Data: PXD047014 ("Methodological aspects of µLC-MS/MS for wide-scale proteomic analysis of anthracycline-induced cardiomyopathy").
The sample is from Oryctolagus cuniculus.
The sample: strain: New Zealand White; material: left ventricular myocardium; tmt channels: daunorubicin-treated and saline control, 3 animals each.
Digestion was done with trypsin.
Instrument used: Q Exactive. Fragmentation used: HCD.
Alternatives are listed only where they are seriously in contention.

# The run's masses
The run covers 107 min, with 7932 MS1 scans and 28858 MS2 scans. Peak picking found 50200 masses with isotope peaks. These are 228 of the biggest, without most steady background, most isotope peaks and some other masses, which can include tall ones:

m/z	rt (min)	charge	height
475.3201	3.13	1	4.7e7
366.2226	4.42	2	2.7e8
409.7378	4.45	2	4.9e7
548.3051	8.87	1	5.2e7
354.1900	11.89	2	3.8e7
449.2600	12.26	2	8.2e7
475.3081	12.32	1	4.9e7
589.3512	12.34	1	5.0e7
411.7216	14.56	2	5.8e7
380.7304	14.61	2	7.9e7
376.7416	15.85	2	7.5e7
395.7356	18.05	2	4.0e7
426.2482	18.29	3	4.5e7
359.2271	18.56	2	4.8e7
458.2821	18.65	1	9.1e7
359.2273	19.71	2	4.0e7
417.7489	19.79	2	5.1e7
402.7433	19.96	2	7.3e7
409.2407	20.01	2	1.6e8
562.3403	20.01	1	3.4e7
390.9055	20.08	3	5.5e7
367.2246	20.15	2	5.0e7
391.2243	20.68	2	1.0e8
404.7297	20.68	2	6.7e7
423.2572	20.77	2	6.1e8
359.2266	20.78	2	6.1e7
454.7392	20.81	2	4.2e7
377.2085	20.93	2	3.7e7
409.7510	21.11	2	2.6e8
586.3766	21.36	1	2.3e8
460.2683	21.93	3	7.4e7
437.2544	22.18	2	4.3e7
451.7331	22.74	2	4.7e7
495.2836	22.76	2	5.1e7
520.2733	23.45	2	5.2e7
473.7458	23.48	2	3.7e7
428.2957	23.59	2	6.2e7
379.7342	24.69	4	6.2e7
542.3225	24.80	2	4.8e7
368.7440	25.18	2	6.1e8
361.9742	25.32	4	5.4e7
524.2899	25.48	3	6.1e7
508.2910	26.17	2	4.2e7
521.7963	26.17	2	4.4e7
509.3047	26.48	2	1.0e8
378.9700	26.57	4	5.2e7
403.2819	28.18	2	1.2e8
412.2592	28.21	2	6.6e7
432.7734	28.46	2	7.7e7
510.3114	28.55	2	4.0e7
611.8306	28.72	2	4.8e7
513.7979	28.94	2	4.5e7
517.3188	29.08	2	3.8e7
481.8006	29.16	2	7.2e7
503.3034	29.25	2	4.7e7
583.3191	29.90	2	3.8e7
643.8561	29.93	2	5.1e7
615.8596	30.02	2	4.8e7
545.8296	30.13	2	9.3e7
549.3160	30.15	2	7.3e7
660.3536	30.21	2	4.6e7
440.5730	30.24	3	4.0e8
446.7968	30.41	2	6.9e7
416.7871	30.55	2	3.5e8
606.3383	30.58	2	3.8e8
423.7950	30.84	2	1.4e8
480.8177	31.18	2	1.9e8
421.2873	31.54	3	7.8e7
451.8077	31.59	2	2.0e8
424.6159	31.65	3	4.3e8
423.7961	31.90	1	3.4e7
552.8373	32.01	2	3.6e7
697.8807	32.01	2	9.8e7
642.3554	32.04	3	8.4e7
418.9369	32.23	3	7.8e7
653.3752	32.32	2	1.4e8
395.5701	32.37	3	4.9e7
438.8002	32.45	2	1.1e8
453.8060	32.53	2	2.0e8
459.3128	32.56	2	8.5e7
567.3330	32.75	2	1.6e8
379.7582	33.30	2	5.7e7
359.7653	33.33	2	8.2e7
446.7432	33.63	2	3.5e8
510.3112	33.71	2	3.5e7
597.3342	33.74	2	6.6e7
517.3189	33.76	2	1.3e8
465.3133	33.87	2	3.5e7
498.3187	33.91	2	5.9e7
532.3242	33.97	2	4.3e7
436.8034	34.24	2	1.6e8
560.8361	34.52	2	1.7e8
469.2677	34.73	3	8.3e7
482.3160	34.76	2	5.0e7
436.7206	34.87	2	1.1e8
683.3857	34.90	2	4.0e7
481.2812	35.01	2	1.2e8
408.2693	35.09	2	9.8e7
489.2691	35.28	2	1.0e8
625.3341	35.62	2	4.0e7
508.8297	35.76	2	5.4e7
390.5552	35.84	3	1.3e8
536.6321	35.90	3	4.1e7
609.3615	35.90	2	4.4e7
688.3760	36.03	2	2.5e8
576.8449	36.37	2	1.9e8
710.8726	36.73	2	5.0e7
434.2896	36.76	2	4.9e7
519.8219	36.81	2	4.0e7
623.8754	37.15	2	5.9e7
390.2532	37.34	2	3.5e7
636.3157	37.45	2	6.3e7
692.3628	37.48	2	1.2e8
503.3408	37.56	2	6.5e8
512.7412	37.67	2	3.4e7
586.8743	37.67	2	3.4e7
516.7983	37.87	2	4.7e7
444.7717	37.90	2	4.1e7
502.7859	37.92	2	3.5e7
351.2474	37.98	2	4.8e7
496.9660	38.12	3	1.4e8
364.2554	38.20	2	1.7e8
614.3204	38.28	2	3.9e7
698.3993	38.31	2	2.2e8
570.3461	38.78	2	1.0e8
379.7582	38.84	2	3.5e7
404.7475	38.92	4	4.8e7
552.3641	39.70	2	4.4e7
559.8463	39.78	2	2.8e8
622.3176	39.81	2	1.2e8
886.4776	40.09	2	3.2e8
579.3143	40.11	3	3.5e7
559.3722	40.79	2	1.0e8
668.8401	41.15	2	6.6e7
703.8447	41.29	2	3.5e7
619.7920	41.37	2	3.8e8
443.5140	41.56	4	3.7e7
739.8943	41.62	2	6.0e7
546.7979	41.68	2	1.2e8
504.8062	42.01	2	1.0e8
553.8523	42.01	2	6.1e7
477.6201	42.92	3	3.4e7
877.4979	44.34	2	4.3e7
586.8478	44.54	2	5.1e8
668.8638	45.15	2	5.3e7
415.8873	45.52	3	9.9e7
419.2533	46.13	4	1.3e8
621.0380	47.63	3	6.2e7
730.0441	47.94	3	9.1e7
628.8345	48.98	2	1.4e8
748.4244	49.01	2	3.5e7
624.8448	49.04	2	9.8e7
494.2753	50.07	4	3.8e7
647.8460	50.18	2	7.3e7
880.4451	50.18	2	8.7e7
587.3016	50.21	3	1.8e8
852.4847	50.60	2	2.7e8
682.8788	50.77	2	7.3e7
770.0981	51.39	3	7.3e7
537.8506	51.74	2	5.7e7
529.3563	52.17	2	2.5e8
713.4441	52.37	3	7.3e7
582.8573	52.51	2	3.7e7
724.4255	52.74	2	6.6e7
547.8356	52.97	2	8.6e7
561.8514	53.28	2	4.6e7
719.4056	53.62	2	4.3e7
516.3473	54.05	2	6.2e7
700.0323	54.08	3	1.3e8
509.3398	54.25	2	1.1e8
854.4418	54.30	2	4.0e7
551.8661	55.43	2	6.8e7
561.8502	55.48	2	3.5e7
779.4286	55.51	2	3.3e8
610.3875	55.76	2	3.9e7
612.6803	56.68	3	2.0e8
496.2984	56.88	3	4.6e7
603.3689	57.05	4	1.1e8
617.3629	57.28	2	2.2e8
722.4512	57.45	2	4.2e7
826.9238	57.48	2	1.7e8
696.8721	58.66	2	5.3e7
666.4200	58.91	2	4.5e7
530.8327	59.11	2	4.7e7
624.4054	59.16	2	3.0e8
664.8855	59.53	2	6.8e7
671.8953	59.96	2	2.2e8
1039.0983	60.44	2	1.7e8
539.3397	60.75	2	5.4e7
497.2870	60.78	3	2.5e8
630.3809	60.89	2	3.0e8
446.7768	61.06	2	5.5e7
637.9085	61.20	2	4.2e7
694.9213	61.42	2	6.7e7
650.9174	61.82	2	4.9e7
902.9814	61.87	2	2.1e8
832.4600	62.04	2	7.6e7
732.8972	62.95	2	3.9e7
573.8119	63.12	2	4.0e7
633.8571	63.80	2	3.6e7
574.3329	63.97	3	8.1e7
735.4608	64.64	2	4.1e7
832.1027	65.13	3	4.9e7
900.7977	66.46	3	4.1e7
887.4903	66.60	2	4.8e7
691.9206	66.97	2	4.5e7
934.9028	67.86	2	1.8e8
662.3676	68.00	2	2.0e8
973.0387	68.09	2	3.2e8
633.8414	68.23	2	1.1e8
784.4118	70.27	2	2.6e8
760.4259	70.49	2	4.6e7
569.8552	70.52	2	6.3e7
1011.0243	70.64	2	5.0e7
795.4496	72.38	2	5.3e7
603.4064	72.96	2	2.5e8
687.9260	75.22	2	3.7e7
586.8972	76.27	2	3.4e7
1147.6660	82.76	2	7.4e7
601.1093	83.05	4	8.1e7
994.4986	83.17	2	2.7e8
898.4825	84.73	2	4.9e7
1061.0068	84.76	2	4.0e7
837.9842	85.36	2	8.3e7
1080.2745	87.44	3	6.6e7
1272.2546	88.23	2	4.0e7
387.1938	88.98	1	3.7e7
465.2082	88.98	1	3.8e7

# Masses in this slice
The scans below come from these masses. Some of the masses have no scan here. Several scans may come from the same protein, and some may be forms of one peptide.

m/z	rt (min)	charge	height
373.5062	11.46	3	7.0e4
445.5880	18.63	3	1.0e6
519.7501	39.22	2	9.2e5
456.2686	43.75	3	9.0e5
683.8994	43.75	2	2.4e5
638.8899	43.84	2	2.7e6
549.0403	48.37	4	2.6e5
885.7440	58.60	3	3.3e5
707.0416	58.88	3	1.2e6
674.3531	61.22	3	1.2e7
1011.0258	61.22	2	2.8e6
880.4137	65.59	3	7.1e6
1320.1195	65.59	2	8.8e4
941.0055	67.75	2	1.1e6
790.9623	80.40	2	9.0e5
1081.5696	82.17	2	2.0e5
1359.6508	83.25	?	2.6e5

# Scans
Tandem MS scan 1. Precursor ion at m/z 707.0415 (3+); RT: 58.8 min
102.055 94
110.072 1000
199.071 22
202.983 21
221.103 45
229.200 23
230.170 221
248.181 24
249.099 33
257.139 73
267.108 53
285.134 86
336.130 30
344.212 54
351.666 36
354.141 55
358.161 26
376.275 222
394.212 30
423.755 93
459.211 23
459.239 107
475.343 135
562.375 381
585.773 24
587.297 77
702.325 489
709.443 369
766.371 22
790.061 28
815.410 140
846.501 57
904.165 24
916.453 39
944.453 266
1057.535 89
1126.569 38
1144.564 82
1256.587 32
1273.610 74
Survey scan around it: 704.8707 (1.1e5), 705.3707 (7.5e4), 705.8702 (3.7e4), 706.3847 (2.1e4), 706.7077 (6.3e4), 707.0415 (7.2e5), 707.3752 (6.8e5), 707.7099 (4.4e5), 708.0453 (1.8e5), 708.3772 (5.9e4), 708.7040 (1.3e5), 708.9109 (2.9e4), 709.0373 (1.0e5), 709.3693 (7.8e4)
Candidate peptides:
* [TMT6plex]-NDQDIELSEHFSVK[TMT6plex] - 0.99
Peak labels:
- y(1), 376.275
- y(2), 475.343
- y(3), 562.375
- y(4), 709.443
- y(5), 846.501
- y(5)++, 423.755
- b(1), 344.212
- b(2), 459.239
- b(3), 587.297
- b(4), 702.325
- b(5), 815.410
- b(6), 944.453
- b(7), 1057.535
- b(8), 1144.564
- b(9), 1273.610
- b(9)-NH3, 1256.587
- a(6), 916.453
- int(EH-H2O), 249.099
- int(HF-CO), 257.139
- int(EH), 267.108
- int(HF), 285.134
- int(SEH-H2O), 336.130
- int(SEH), 354.141
- int(DIE), 358.161
- int(ELSE), 459.211
- E immonium, 102.055
- H immonium, 110.072
- whole tag, 230.170

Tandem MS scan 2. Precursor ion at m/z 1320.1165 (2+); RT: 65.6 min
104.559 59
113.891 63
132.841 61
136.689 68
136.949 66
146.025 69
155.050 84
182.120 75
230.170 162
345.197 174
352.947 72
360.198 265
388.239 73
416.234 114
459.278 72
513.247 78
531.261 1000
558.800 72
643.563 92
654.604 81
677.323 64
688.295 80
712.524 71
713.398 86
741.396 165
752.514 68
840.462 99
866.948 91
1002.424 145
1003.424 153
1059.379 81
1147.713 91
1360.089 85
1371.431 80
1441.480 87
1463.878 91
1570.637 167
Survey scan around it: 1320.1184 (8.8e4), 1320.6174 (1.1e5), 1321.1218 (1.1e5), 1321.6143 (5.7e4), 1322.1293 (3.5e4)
Candidate peptides:
* [TMT6plex]-DADPLVTGAPGAPMDLQC[Methylthio]HDANR - 0.90
Peak labels:
- y(3), 360.198
- y(8), 1002.424
- b(1), 345.197
- b(2), 416.234
- b(3), 531.261
- b(5), 741.396
- b(6), 840.462
- b(3)-H2O, 513.247
- a(2), 388.239
- a(5), 713.398
- whole tag, 230.170
- y(8) 13C, 1003.424

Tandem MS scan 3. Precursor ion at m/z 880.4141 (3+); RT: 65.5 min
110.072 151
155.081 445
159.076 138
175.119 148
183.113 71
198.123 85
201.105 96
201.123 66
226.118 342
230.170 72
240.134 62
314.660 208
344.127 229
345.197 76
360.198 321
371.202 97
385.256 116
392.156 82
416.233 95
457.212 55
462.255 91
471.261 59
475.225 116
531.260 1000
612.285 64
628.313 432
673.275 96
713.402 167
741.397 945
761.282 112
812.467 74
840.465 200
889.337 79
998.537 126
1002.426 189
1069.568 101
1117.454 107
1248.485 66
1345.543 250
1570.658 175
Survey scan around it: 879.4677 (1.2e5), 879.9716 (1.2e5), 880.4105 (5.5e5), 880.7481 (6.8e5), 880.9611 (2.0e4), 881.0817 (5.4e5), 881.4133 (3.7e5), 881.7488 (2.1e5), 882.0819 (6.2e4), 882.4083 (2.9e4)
The same neutral mass as scan 2, at another charge and at about the same time. Shared peaks include that scan's b(1), b(2), b(3), b(5), b(6), y(3) and y(8).
Candidate peptides:
* [TMT6plex]-DADPLVTGAPGAPMDLQC[Methylthio]HDANR - 0.99
Peak labels:
- y(1), 175.119
- y(3), 360.198
- y(4), 475.225
- y(5), 612.285
- y(6), 761.282
- y(7), 889.337
- y(8), 1002.426
- y(9), 1117.454
- y(10), 1248.485
- y(11), 1345.543
- y(11)++, 673.275
- y(14), 1570.658
- b(1), 345.197
- b(2), 416.233
- b(3), 531.260
- b(4), 628.313
- b(5), 741.397
- b(6), 840.465
- b(8), 998.537
- b(9), 1069.568
- y(4)-H2O, 457.212
- a(5), 713.402
- a(6), 812.467
- int(PG), 155.081
- int(TG), 159.076
- int(VT-H2O), 183.113
- int(VT), 201.123
- int(GAP), 226.118
- int(PMD), 344.127
- H immonium, 110.072
- whole tag, 230.170

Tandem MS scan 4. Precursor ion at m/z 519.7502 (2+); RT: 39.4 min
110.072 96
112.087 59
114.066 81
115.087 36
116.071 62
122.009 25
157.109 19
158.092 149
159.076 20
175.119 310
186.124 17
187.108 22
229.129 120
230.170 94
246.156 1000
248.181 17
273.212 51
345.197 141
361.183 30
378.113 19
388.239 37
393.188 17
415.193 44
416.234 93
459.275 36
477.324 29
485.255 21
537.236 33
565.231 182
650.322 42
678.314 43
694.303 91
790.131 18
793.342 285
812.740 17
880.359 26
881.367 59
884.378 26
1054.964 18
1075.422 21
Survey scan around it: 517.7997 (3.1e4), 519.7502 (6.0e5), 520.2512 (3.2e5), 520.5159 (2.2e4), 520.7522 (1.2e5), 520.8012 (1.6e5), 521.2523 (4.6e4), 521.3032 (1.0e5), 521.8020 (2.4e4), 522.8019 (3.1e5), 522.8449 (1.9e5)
Candidate peptides:
* [TMT6plex]-DAC[Methylthio]LN[Deamidated]AR - 0.99
Peak labels:
- y(1), 175.119
- y(2), 246.156
- y(3), 361.183
- y(6), 694.303
- b(1), 345.197
- b(2), 416.234
- b(3), 565.231
- b(4), 678.314
- b(5), 793.342
- y(1)-H2O, 157.109
- y(1)-NH3, 158.092
- y(2)-NH3, 229.129
- a(2), 388.239
- a(3), 537.236
- a(4), 650.322
- int(C[Methylthio]LN[Deamidated]), 378.113
- R-NH3 immonium, 112.087
- whole tag, 230.170

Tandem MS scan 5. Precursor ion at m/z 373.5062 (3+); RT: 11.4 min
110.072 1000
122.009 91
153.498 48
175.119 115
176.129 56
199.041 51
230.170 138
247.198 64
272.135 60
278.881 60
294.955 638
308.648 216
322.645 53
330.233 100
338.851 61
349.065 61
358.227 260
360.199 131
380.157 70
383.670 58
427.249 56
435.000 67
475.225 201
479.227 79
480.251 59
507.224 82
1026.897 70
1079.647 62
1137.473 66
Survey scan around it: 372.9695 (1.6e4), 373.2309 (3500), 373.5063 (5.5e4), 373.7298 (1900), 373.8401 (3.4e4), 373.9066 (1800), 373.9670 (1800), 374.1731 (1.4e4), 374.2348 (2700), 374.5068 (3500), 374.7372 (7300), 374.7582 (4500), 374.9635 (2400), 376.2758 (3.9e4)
Against scan 3, the neutral mass is about 1520.72 Da lighter. Recurring here: that scan's y(1), y(3) and y(4).
Candidate peptides:
* [TMT6plex]-QC[Methylthio]HDANR - 0.98
Peak labels:
- y(1), 175.119
- y(3), 360.199
- y(4), 475.225
- b(1), 358.227
- b(2), 507.224
- b(3)++, 322.645
- b(4)++, 380.157
- y(2)-NH3, 272.135
- a(1), 330.233
- a(2), 479.227
- H immonium, 110.072
- whole tag, 230.170

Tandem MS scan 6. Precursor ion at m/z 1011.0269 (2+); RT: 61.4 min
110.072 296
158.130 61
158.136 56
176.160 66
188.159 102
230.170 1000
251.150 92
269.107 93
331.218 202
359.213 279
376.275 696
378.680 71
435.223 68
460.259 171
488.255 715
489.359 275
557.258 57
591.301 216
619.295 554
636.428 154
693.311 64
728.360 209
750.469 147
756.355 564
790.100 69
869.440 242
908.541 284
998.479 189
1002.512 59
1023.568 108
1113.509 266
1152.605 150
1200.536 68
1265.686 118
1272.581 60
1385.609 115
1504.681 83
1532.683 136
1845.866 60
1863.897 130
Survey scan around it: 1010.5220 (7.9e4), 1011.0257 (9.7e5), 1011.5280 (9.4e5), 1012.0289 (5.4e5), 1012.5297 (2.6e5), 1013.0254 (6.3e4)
Candidate peptides:
* [TMT6plex]-EEMHLEDSANFIK[TMT6plex] - 0.99
Peak labels:
- y(1), 376.275
- y(2), 489.359
- y(3), 636.428
- y(4), 750.469
- y(6), 908.541
- y(7), 1023.568
- y(8), 1152.605
- y(9), 1265.686
- b(1), 359.213
- b(2), 488.255
- b(3), 619.295
- b(4), 756.355
- b(5), 869.440
- b(6), 998.479
- b(7), 1113.509
- b(7)++, 557.258
- b(8), 1200.536
- b(10), 1385.609
- b(10)++, 693.311
- b(11), 1532.683
- a(1), 331.218
- a(2), 460.259
- a(3), 591.301
- a(4), 728.360
- precursor-NH3++, 1002.512
- int(HL), 251.150
- int(MH), 269.107
- H immonium, 110.072
- whole tag, 230.170

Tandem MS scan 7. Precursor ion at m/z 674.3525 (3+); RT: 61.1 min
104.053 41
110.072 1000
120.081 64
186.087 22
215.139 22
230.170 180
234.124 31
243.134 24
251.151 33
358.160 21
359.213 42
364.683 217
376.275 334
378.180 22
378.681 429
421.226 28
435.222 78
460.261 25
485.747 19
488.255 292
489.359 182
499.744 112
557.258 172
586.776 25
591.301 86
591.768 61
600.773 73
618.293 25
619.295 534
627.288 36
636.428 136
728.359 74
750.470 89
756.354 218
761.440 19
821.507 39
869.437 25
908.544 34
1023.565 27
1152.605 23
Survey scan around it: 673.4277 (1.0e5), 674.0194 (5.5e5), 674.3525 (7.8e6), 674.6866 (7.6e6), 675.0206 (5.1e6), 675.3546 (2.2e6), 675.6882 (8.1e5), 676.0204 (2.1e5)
The same neutral mass as scan 6, in a different charge state and at about the same time. Shared peaks include scan 6's b(7)++, y(1), y(2), y(3), y(4), y(6), y(7) and y(8).
Candidate peptides:
* [TMT6plex]-EEMHLEDSANFIK[TMT6plex] - 0.99
Peak labels:
- y(1), 376.275
- y(2), 489.359
- y(3), 636.428
- y(4), 750.470
- y(5), 821.507
- y(6), 908.544
- y(7), 1023.565
- y(8), 1152.605
- b(1), 359.213
- b(2), 488.255
- b(3), 619.295
- b(4), 756.354
- b(4)++, 378.681
- b(5), 869.437
- b(5)++, 435.222
- b(6)++, 499.744
- b(7)++, 557.258
- b(8)++, 600.773
- b(8)-H2O++, 591.768
- b(9)-H2O++, 627.288
- a(2), 460.261
- a(3), 591.301
- a(4), 728.359
- int(AN), 186.087
- int(LE-CO), 215.139
- int(LE), 243.134
- int(HL), 251.151
- int(LED), 358.160
- M immonium, 104.053
- H immonium, 110.072
- F immonium, 120.081
- whole tag, 230.170

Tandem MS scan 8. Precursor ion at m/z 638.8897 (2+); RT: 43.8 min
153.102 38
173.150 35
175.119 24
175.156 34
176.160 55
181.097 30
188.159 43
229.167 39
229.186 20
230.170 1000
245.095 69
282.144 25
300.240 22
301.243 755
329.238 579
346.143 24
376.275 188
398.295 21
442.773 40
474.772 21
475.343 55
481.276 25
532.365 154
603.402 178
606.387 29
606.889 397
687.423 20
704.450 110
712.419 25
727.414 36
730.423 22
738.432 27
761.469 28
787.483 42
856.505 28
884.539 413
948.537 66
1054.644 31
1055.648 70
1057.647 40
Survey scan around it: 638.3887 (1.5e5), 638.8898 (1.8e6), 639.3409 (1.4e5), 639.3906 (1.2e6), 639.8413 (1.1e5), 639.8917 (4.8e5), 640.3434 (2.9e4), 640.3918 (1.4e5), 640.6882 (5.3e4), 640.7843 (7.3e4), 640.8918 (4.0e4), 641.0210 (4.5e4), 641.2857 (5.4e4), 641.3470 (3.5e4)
Candidate peptides:
* [TMT6plex]-VPM[Oxidation]TAGVK[TMT6plex] - 0.99
Peak labels:
- y(1), 376.275
- y(2), 475.343
- y(3), 532.365
- y(4), 603.402
- y(5), 704.450
- y(7), 948.537
- y(7)++, 474.772
- b(1), 329.238
- y(5)-NH3, 687.423
- y(6)-CH4SO, 787.483
- y(7)-CH4SO, 884.539
- y(7)-CH4SO++, 442.773
- b(6)-CH4SO, 738.432
- a(1), 301.243
- a(2), 398.295
- precursor-CH4SO++, 606.889
- int(PM[Oxidation]), 245.095
- int(PM[Oxidation]T), 346.143
- whole tag, 230.170

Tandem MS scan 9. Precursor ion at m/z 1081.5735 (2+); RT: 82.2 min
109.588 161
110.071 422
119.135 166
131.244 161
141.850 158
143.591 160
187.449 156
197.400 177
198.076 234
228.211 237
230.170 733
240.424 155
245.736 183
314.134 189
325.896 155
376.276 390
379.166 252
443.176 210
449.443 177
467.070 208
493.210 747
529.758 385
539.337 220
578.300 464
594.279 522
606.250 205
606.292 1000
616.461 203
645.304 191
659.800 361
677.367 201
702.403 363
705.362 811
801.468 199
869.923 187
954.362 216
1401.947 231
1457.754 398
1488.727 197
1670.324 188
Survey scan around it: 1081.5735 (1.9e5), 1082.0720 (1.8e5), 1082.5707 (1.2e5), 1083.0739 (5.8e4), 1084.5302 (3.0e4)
Candidate peptides:
* [TMT6plex]-C[Methylthio]NLVPTDEITVYYK[TMT6plex] - 0.99
Peak labels:
- y(1), 376.276
- y(2), 539.337
- y(3), 702.403
- y(4), 801.468
- y(10), 1457.754
- b(1), 379.166
- b(2), 493.210
- b(3), 606.292
- b(4), 705.362
- a(3), 578.300
- a(4), 677.367
- int(PTD), 314.134
- int(PTDE), 443.176
- whole tag, 230.170

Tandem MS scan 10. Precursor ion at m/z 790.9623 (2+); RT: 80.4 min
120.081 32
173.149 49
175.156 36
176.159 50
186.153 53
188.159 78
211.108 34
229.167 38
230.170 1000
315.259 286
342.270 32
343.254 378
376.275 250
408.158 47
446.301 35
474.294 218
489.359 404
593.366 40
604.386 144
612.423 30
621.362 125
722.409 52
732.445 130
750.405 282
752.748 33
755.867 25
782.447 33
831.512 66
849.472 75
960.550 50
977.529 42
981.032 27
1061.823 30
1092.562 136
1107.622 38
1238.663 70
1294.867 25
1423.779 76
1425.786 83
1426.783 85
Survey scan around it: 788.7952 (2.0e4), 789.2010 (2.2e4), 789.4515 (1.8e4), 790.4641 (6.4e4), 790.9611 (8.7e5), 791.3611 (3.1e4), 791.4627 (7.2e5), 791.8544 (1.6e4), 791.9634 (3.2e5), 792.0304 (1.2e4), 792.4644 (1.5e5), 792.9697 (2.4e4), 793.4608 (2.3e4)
Candidate peptides:
* [TMT6plex]-LMFLDAERK[TMT6plex] - 0.90
Peak labels:
- y(1), 376.275
- y(4), 732.445
- y(6), 960.550
- y(7), 1107.622
- y(8), 1238.663
- b(1), 343.254
- b(2), 474.294
- b(3), 621.362
- b(5), 849.472
- a(1), 315.259
- a(2), 446.301
- a(3), 593.366
- precursor-NH3++, 782.447
- F immonium, 120.081
- whole tag, 230.170

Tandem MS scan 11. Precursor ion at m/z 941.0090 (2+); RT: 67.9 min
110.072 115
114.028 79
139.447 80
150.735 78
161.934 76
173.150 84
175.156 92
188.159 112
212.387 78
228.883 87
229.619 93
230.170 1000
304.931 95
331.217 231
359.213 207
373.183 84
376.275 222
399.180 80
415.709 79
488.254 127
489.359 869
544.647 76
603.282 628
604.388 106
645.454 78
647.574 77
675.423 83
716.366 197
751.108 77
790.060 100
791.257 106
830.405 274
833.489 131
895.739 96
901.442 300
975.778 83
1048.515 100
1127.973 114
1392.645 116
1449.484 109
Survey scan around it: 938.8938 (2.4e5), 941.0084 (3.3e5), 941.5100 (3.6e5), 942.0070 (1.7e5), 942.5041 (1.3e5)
Candidate peptides:
* [TMT6plex]-EEDLNAFSAADLK[TMT6plex] - 0.99
Peak labels:
- y(1), 376.275
- y(2), 489.359
- y(3), 604.388
- y(4), 675.423
- y(6), 833.489
- b(1), 359.213
- b(2), 488.254
- b(3), 603.282
- b(4), 716.366
- b(5), 830.405
- b(6), 901.442
- b(7), 1048.515
- b(11), 1392.645
- a(1), 331.217
- whole tag, 230.170

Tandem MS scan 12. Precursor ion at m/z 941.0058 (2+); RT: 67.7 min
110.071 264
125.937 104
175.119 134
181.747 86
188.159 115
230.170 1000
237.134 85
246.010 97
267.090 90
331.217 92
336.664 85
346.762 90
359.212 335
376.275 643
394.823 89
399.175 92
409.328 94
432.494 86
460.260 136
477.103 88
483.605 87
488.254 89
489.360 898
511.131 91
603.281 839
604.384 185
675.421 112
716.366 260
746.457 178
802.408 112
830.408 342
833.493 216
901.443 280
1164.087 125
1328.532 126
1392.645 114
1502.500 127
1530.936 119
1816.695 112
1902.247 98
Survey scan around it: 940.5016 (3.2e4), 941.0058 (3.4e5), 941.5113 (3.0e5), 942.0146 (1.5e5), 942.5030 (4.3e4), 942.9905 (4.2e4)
The same precursor as scan 11 and at about the same time. The peaks in common include scan 11's b(5), b(6), b(11), y(1), y(2), y(3), y(4) and y(6).
Candidate peptides:
* [TMT6plex]-EEDLNAFSAADLK[TMT6plex] - 0.99
Peak labels:
- y(1), 376.275
- y(2), 489.360
- y(3), 604.384
- y(4), 675.421
- y(5), 746.457
- y(6), 833.493
- b(1), 359.212
- b(2), 488.254
- b(3), 603.281
- b(4), 716.366
- b(5), 830.408
- b(6), 901.443
- b(11), 1392.645
- a(1), 331.217
- a(2), 460.260
- a(5), 802.408
- whole tag, 230.170

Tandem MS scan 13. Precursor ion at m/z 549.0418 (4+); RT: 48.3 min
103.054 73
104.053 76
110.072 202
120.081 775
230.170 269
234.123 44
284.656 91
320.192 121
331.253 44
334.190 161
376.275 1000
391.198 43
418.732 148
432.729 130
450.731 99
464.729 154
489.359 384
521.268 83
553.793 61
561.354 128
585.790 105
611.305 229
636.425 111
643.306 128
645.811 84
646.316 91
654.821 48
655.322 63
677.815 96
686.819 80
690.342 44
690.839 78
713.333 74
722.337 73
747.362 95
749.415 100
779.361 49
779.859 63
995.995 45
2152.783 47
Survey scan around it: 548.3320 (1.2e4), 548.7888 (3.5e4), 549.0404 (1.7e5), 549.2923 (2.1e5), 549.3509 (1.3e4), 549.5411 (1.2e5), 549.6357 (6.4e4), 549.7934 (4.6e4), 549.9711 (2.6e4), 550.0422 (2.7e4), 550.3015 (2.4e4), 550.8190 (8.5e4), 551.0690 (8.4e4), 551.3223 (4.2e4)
Against scan 6, the neutral mass is about 172.10 Da heavier. Shared peaks include scan 6's y(1), y(2) and y(3). Moved by the same mass, divided by the ion's charge: that scan's b(7)++ to 643.306 (b(8)++ here), b(10)++ to 779.361 (b(11)++ here).
Candidate peptides:
* [TMT6plex]-REEM[Oxidation]HLEDSANFIK[TMT6plex] - 0.99
Peak labels:
- y(1), 376.275
- y(2), 489.359
- y(3), 636.425
- b(5)++, 464.729
- b(6)++, 521.268
- b(7)++, 585.790
- b(8)++, 643.306
- b(9)++, 686.819
- b(10)++, 722.337
- b(11)++, 779.361
- b(9)-H2O++, 677.815
- b(10)-H2O++, 713.333
- M immonium, 104.053
- H immonium, 110.072
- F immonium, 120.081
- whole tag, 230.170
- b(11)++ 13C, 779.859

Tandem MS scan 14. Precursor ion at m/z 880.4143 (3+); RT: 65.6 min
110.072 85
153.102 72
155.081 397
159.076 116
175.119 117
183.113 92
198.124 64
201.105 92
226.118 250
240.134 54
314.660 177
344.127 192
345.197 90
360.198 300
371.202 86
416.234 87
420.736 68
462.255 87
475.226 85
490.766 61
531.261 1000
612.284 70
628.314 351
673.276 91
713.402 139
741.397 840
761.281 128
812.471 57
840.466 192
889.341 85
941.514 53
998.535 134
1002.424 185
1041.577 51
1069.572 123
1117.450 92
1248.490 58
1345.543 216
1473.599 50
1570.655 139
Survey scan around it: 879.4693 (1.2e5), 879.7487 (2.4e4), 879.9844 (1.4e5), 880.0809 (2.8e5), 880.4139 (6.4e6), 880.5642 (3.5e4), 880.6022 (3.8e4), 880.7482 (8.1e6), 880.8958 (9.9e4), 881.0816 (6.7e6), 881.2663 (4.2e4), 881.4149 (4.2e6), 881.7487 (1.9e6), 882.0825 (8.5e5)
Same precursor as scan 3 and at about the same time. Recurring here: scan 3's y(6), y(7), y(8), y(9), y(10), y(11), y(11)++ and y(14).
Candidate peptides:
* [TMT6plex]-DADPLVTGAPGAPMDLQC[Methylthio]HDANR - 0.99
Peak labels:
- y(1), 175.119
- y(3), 360.198
- y(4), 475.226
- y(5), 612.284
- y(6), 761.281
- y(7), 889.341
- y(8), 1002.424
- y(9), 1117.450
- y(10), 1248.490
- y(11), 1345.543
- y(11)++, 673.276
- y(13), 1473.599
- y(14), 1570.655
- b(1), 345.197
- b(2), 416.234
- b(3), 531.261
- b(4), 628.314
- b(5), 741.397
- b(6), 840.466
- b(7), 941.514
- b(8), 998.535
- b(9), 1069.572
- a(5), 713.402
- a(6), 812.471
- a(9), 1041.577
- int(PG), 155.081
- int(TG), 159.076
- int(GAP), 226.118
- int(PMD), 344.127
- H immonium, 110.072

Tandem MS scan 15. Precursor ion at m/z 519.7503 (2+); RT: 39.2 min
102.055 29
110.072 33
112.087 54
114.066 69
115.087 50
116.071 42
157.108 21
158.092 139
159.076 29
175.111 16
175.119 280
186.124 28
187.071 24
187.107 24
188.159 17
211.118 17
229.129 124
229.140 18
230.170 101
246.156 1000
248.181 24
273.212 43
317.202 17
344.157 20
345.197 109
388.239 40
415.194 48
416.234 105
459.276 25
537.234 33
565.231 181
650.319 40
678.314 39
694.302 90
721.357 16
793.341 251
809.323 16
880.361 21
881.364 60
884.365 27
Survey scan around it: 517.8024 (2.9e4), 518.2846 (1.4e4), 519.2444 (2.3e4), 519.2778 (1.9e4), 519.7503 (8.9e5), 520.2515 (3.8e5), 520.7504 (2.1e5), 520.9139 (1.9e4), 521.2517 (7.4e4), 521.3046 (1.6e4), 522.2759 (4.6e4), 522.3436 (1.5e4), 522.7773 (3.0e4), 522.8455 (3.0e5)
Same precursor as scan 4 and at about the same time. Shared peaks include scan 4's b(1), b(2), b(3), b(4), b(5), y(1), y(2) and y(6).
Candidate peptides:
* [TMT6plex]-DAC[Methylthio]LN[Deamidated]AR - 0.99
Peak labels:
- y(1), 175.119
- y(2), 246.156
- y(6), 694.302
- b(1), 345.197
- b(2), 416.234
- b(3), 565.231
- b(4), 678.314
- b(5), 793.341
- y(1)-H2O, 157.108
- y(1)-NH3, 158.092
- y(2)-NH3, 229.129
- y(3)-NH3, 344.157
- a(1), 317.202
- a(2), 388.239
- a(3), 537.234
- a(4), 650.319
- int(N[Deamidated]A-CO), 159.076
- int(N[Deamidated]A), 187.071
- R-NH3 immonium, 112.087
- whole tag, 230.170

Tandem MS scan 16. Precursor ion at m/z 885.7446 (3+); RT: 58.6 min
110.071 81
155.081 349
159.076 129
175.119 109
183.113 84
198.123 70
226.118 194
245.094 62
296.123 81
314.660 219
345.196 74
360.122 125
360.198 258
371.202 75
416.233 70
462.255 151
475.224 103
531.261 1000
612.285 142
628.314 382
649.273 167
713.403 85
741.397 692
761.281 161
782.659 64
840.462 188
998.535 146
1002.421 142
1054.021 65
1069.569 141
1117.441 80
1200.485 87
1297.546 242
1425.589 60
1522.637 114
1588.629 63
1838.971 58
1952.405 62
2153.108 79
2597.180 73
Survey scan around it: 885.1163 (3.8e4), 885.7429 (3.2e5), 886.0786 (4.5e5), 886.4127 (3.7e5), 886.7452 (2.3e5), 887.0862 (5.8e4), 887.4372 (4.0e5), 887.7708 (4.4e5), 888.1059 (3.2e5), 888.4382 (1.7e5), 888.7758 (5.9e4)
Compared with scan 14, this peptide measures about 15.99 Da heavier. The peaks in common include scan 14's b(9), y(1), y(3), y(4), y(5), y(6), y(8) and y(9).
Candidate peptides:
* [TMT6plex]-DADPLVTGAPGAPM[Oxidation]DLQC[Methylthio]HDANR - 0.98
Peak labels:
- y(1), 175.119
- y(3), 360.198
- y(4), 475.224
- y(5), 612.285
- y(6), 761.281
- y(8), 1002.421
- y(9), 1117.441
- b(1), 345.196
- b(2), 416.233
- b(3), 531.261
- b(4), 628.314
- b(5), 741.397
- b(6), 840.462
- b(8), 998.535
- b(9), 1069.569
- y(10)-CH4SO, 1200.485
- y(11)-CH4SO, 1297.546
- y(13)-CH4SO, 1425.589
- a(5), 713.403
- int(PG), 155.081
- int(TG), 159.076
- int(GAP), 226.118
- int(PM[Oxidation]), 245.094
- int(PM[Oxidation]D), 360.122
- H immonium, 110.071

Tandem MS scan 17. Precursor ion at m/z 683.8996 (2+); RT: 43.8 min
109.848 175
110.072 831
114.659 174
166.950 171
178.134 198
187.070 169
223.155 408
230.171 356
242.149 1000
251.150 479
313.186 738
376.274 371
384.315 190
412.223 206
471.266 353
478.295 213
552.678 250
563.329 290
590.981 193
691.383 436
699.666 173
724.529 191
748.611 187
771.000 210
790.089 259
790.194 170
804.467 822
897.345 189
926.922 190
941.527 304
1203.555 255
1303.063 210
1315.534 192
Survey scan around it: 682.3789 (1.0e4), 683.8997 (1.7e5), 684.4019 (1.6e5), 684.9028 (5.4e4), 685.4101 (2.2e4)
Candidate peptides:
* LQAIHLEGEK[TMT6plex] - 0.99
Peak labels:
- y(1), 376.274
- y(4), 691.383
- y(5), 804.467
- y(6), 941.527
- y(6)++, 471.266
- b(2), 242.149
- b(3), 313.186
- b(5), 563.329
- int(EG), 187.070
- int(IH-CO), 223.155
- int(IH), 251.150
- H immonium, 110.072
- whole tag, 230.171

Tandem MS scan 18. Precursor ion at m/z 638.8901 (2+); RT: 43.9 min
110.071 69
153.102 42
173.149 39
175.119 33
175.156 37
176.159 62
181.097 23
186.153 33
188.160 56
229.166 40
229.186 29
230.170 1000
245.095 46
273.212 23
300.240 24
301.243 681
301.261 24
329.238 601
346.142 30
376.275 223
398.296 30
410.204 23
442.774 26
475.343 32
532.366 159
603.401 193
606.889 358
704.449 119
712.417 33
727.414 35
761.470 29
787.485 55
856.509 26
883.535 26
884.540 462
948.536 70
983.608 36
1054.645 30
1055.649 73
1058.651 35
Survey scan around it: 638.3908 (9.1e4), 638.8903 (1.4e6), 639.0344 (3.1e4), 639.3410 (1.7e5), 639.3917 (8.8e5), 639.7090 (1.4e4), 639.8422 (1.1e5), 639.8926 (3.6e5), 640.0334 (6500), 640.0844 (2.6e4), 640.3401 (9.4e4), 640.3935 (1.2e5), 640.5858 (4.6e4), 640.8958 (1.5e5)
Same precursor as scan 8 and at about the same time. Shared peaks include that scan's b(1), y(1), y(2), y(3), y(4), y(5) and y(7).
Candidate peptides:
* [TMT6plex]-VPM[Oxidation]TAGVK[TMT6plex] - 0.99
Peak labels:
- y(1), 376.275
- y(2), 475.343
- y(3), 532.366
- y(4), 603.401
- y(5), 704.449
- y(7), 948.536
- b(1), 329.238
- y(6)-CH4SO, 787.485
- y(7)-CH4SO, 884.540
- a(1), 301.243
- a(2), 398.296
- precursor-CH4SO++, 606.889
- int(PM[Oxidation]), 245.095
- int(PM[Oxidation]T), 346.142
- whole tag, 230.170

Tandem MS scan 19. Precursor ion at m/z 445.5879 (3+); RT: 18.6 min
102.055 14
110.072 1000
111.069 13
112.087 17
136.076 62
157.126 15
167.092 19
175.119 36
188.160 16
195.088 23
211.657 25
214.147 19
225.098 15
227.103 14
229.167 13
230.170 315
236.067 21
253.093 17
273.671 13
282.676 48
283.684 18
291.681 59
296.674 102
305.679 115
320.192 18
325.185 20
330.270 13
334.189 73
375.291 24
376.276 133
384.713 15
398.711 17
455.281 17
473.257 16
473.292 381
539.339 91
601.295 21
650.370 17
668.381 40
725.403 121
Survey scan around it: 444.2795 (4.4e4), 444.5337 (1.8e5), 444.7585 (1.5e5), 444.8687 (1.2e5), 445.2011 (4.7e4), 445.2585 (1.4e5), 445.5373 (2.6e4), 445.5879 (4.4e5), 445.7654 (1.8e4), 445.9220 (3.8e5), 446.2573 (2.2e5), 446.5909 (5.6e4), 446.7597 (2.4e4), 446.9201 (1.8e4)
Candidate peptides:
* K[TMT6plex]DHGEYK[TMT6plex] - 0.55
* [TMT6plex]-KDHGEYK[TMT6plex] - 0.25
Peak labels for the first candidate:
- y(1), 376.276
- y(2), 539.339
- y(3), 668.381
- y(4), 725.403
- b(2), 473.292
- b(3)++, 305.679
- b(4)++, 334.189
- b(5)++, 398.711
- y(3)-H2O, 650.370
- b(2)-H2O, 455.281
- b(3)-H2O++, 296.674
- b(4)-H2O++, 325.185
- a(1), 330.270
- int(HG-CO), 167.092
- int(HG), 195.088
- int(DH-CO), 225.098
- int(DH), 253.093
- E immonium, 102.055
- H immonium, 110.072
- Y immonium, 136.076
- whole tag, 230.170

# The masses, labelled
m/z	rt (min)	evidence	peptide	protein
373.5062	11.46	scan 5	[TMT6plex]-QC[Methylthio]HDANR	MYOM2
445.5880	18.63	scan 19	K[TMT6plex]DHGEYK[TMT6plex] (uncertain)	MYOM2, if the peptide is right
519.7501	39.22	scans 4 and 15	[TMT6plex]-DAC[Methylthio]LN[Deamidated]AR	ATP2A2
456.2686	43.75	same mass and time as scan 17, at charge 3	LQAIHLEGEK[TMT6plex]	MYOM2
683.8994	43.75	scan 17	LQAIHLEGEK[TMT6plex]	MYOM2
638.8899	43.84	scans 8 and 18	[TMT6plex]-VPM[Oxidation]TAGVK[TMT6plex]	ATP2A2
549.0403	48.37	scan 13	[TMT6plex]-REEM[Oxidation]HLEDSANFIK[TMT6plex]	a variant or close relative of ATP2A2
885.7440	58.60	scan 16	[TMT6plex]-DADPLVTGAPGAPM[Oxidation]DLQC[Methylthio]HDANR	MYOM2
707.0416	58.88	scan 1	[TMT6plex]-NDQDIELSEHFSVK[TMT6plex]	MYOM2
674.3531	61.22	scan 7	[TMT6plex]-EEMHLEDSANFIK[TMT6plex]	a variant or close relative of ATP2A2
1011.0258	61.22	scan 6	[TMT6plex]-EEMHLEDSANFIK[TMT6plex]	a variant or close relative of ATP2A2
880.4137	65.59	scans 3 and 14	[TMT6plex]-DADPLVTGAPGAPMDLQC[Methylthio]HDANR	MYOM2
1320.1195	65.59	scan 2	[TMT6plex]-DADPLVTGAPGAPMDLQC[Methylthio]HDANR	MYOM2
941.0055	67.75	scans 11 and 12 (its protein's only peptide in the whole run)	[TMT6plex]-EEDLNAFSAADLK[TMT6plex]	LTA4H (rests on one peptide)
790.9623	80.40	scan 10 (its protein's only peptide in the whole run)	[TMT6plex]-LMFLDAERK[TMT6plex]	TMEM63B (rests on one peptide)
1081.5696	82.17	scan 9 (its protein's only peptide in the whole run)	[TMT6plex]-C[Methylthio]NLVPTDEITVYYK[TMT6plex]	IARS1 (rests on one peptide)
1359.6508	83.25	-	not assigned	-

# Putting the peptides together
- Scans 1, 2, 3, 5, 14, 16 and 17: 4 peptides of Myomesin 2 (MYOM2, G1T4T6). These scans cover residues 324-346, 436-445 and 1331-1344 of its 1415 residues. Scan 19 may belong here too.
- Scans 4, 6, 7, 8, 13, 15 and 18: 4 peptides of Sarcoplasmic/endoplasmic reticulum calcium ATPase 2 (ATP2A2, P20647) or of its close relatives.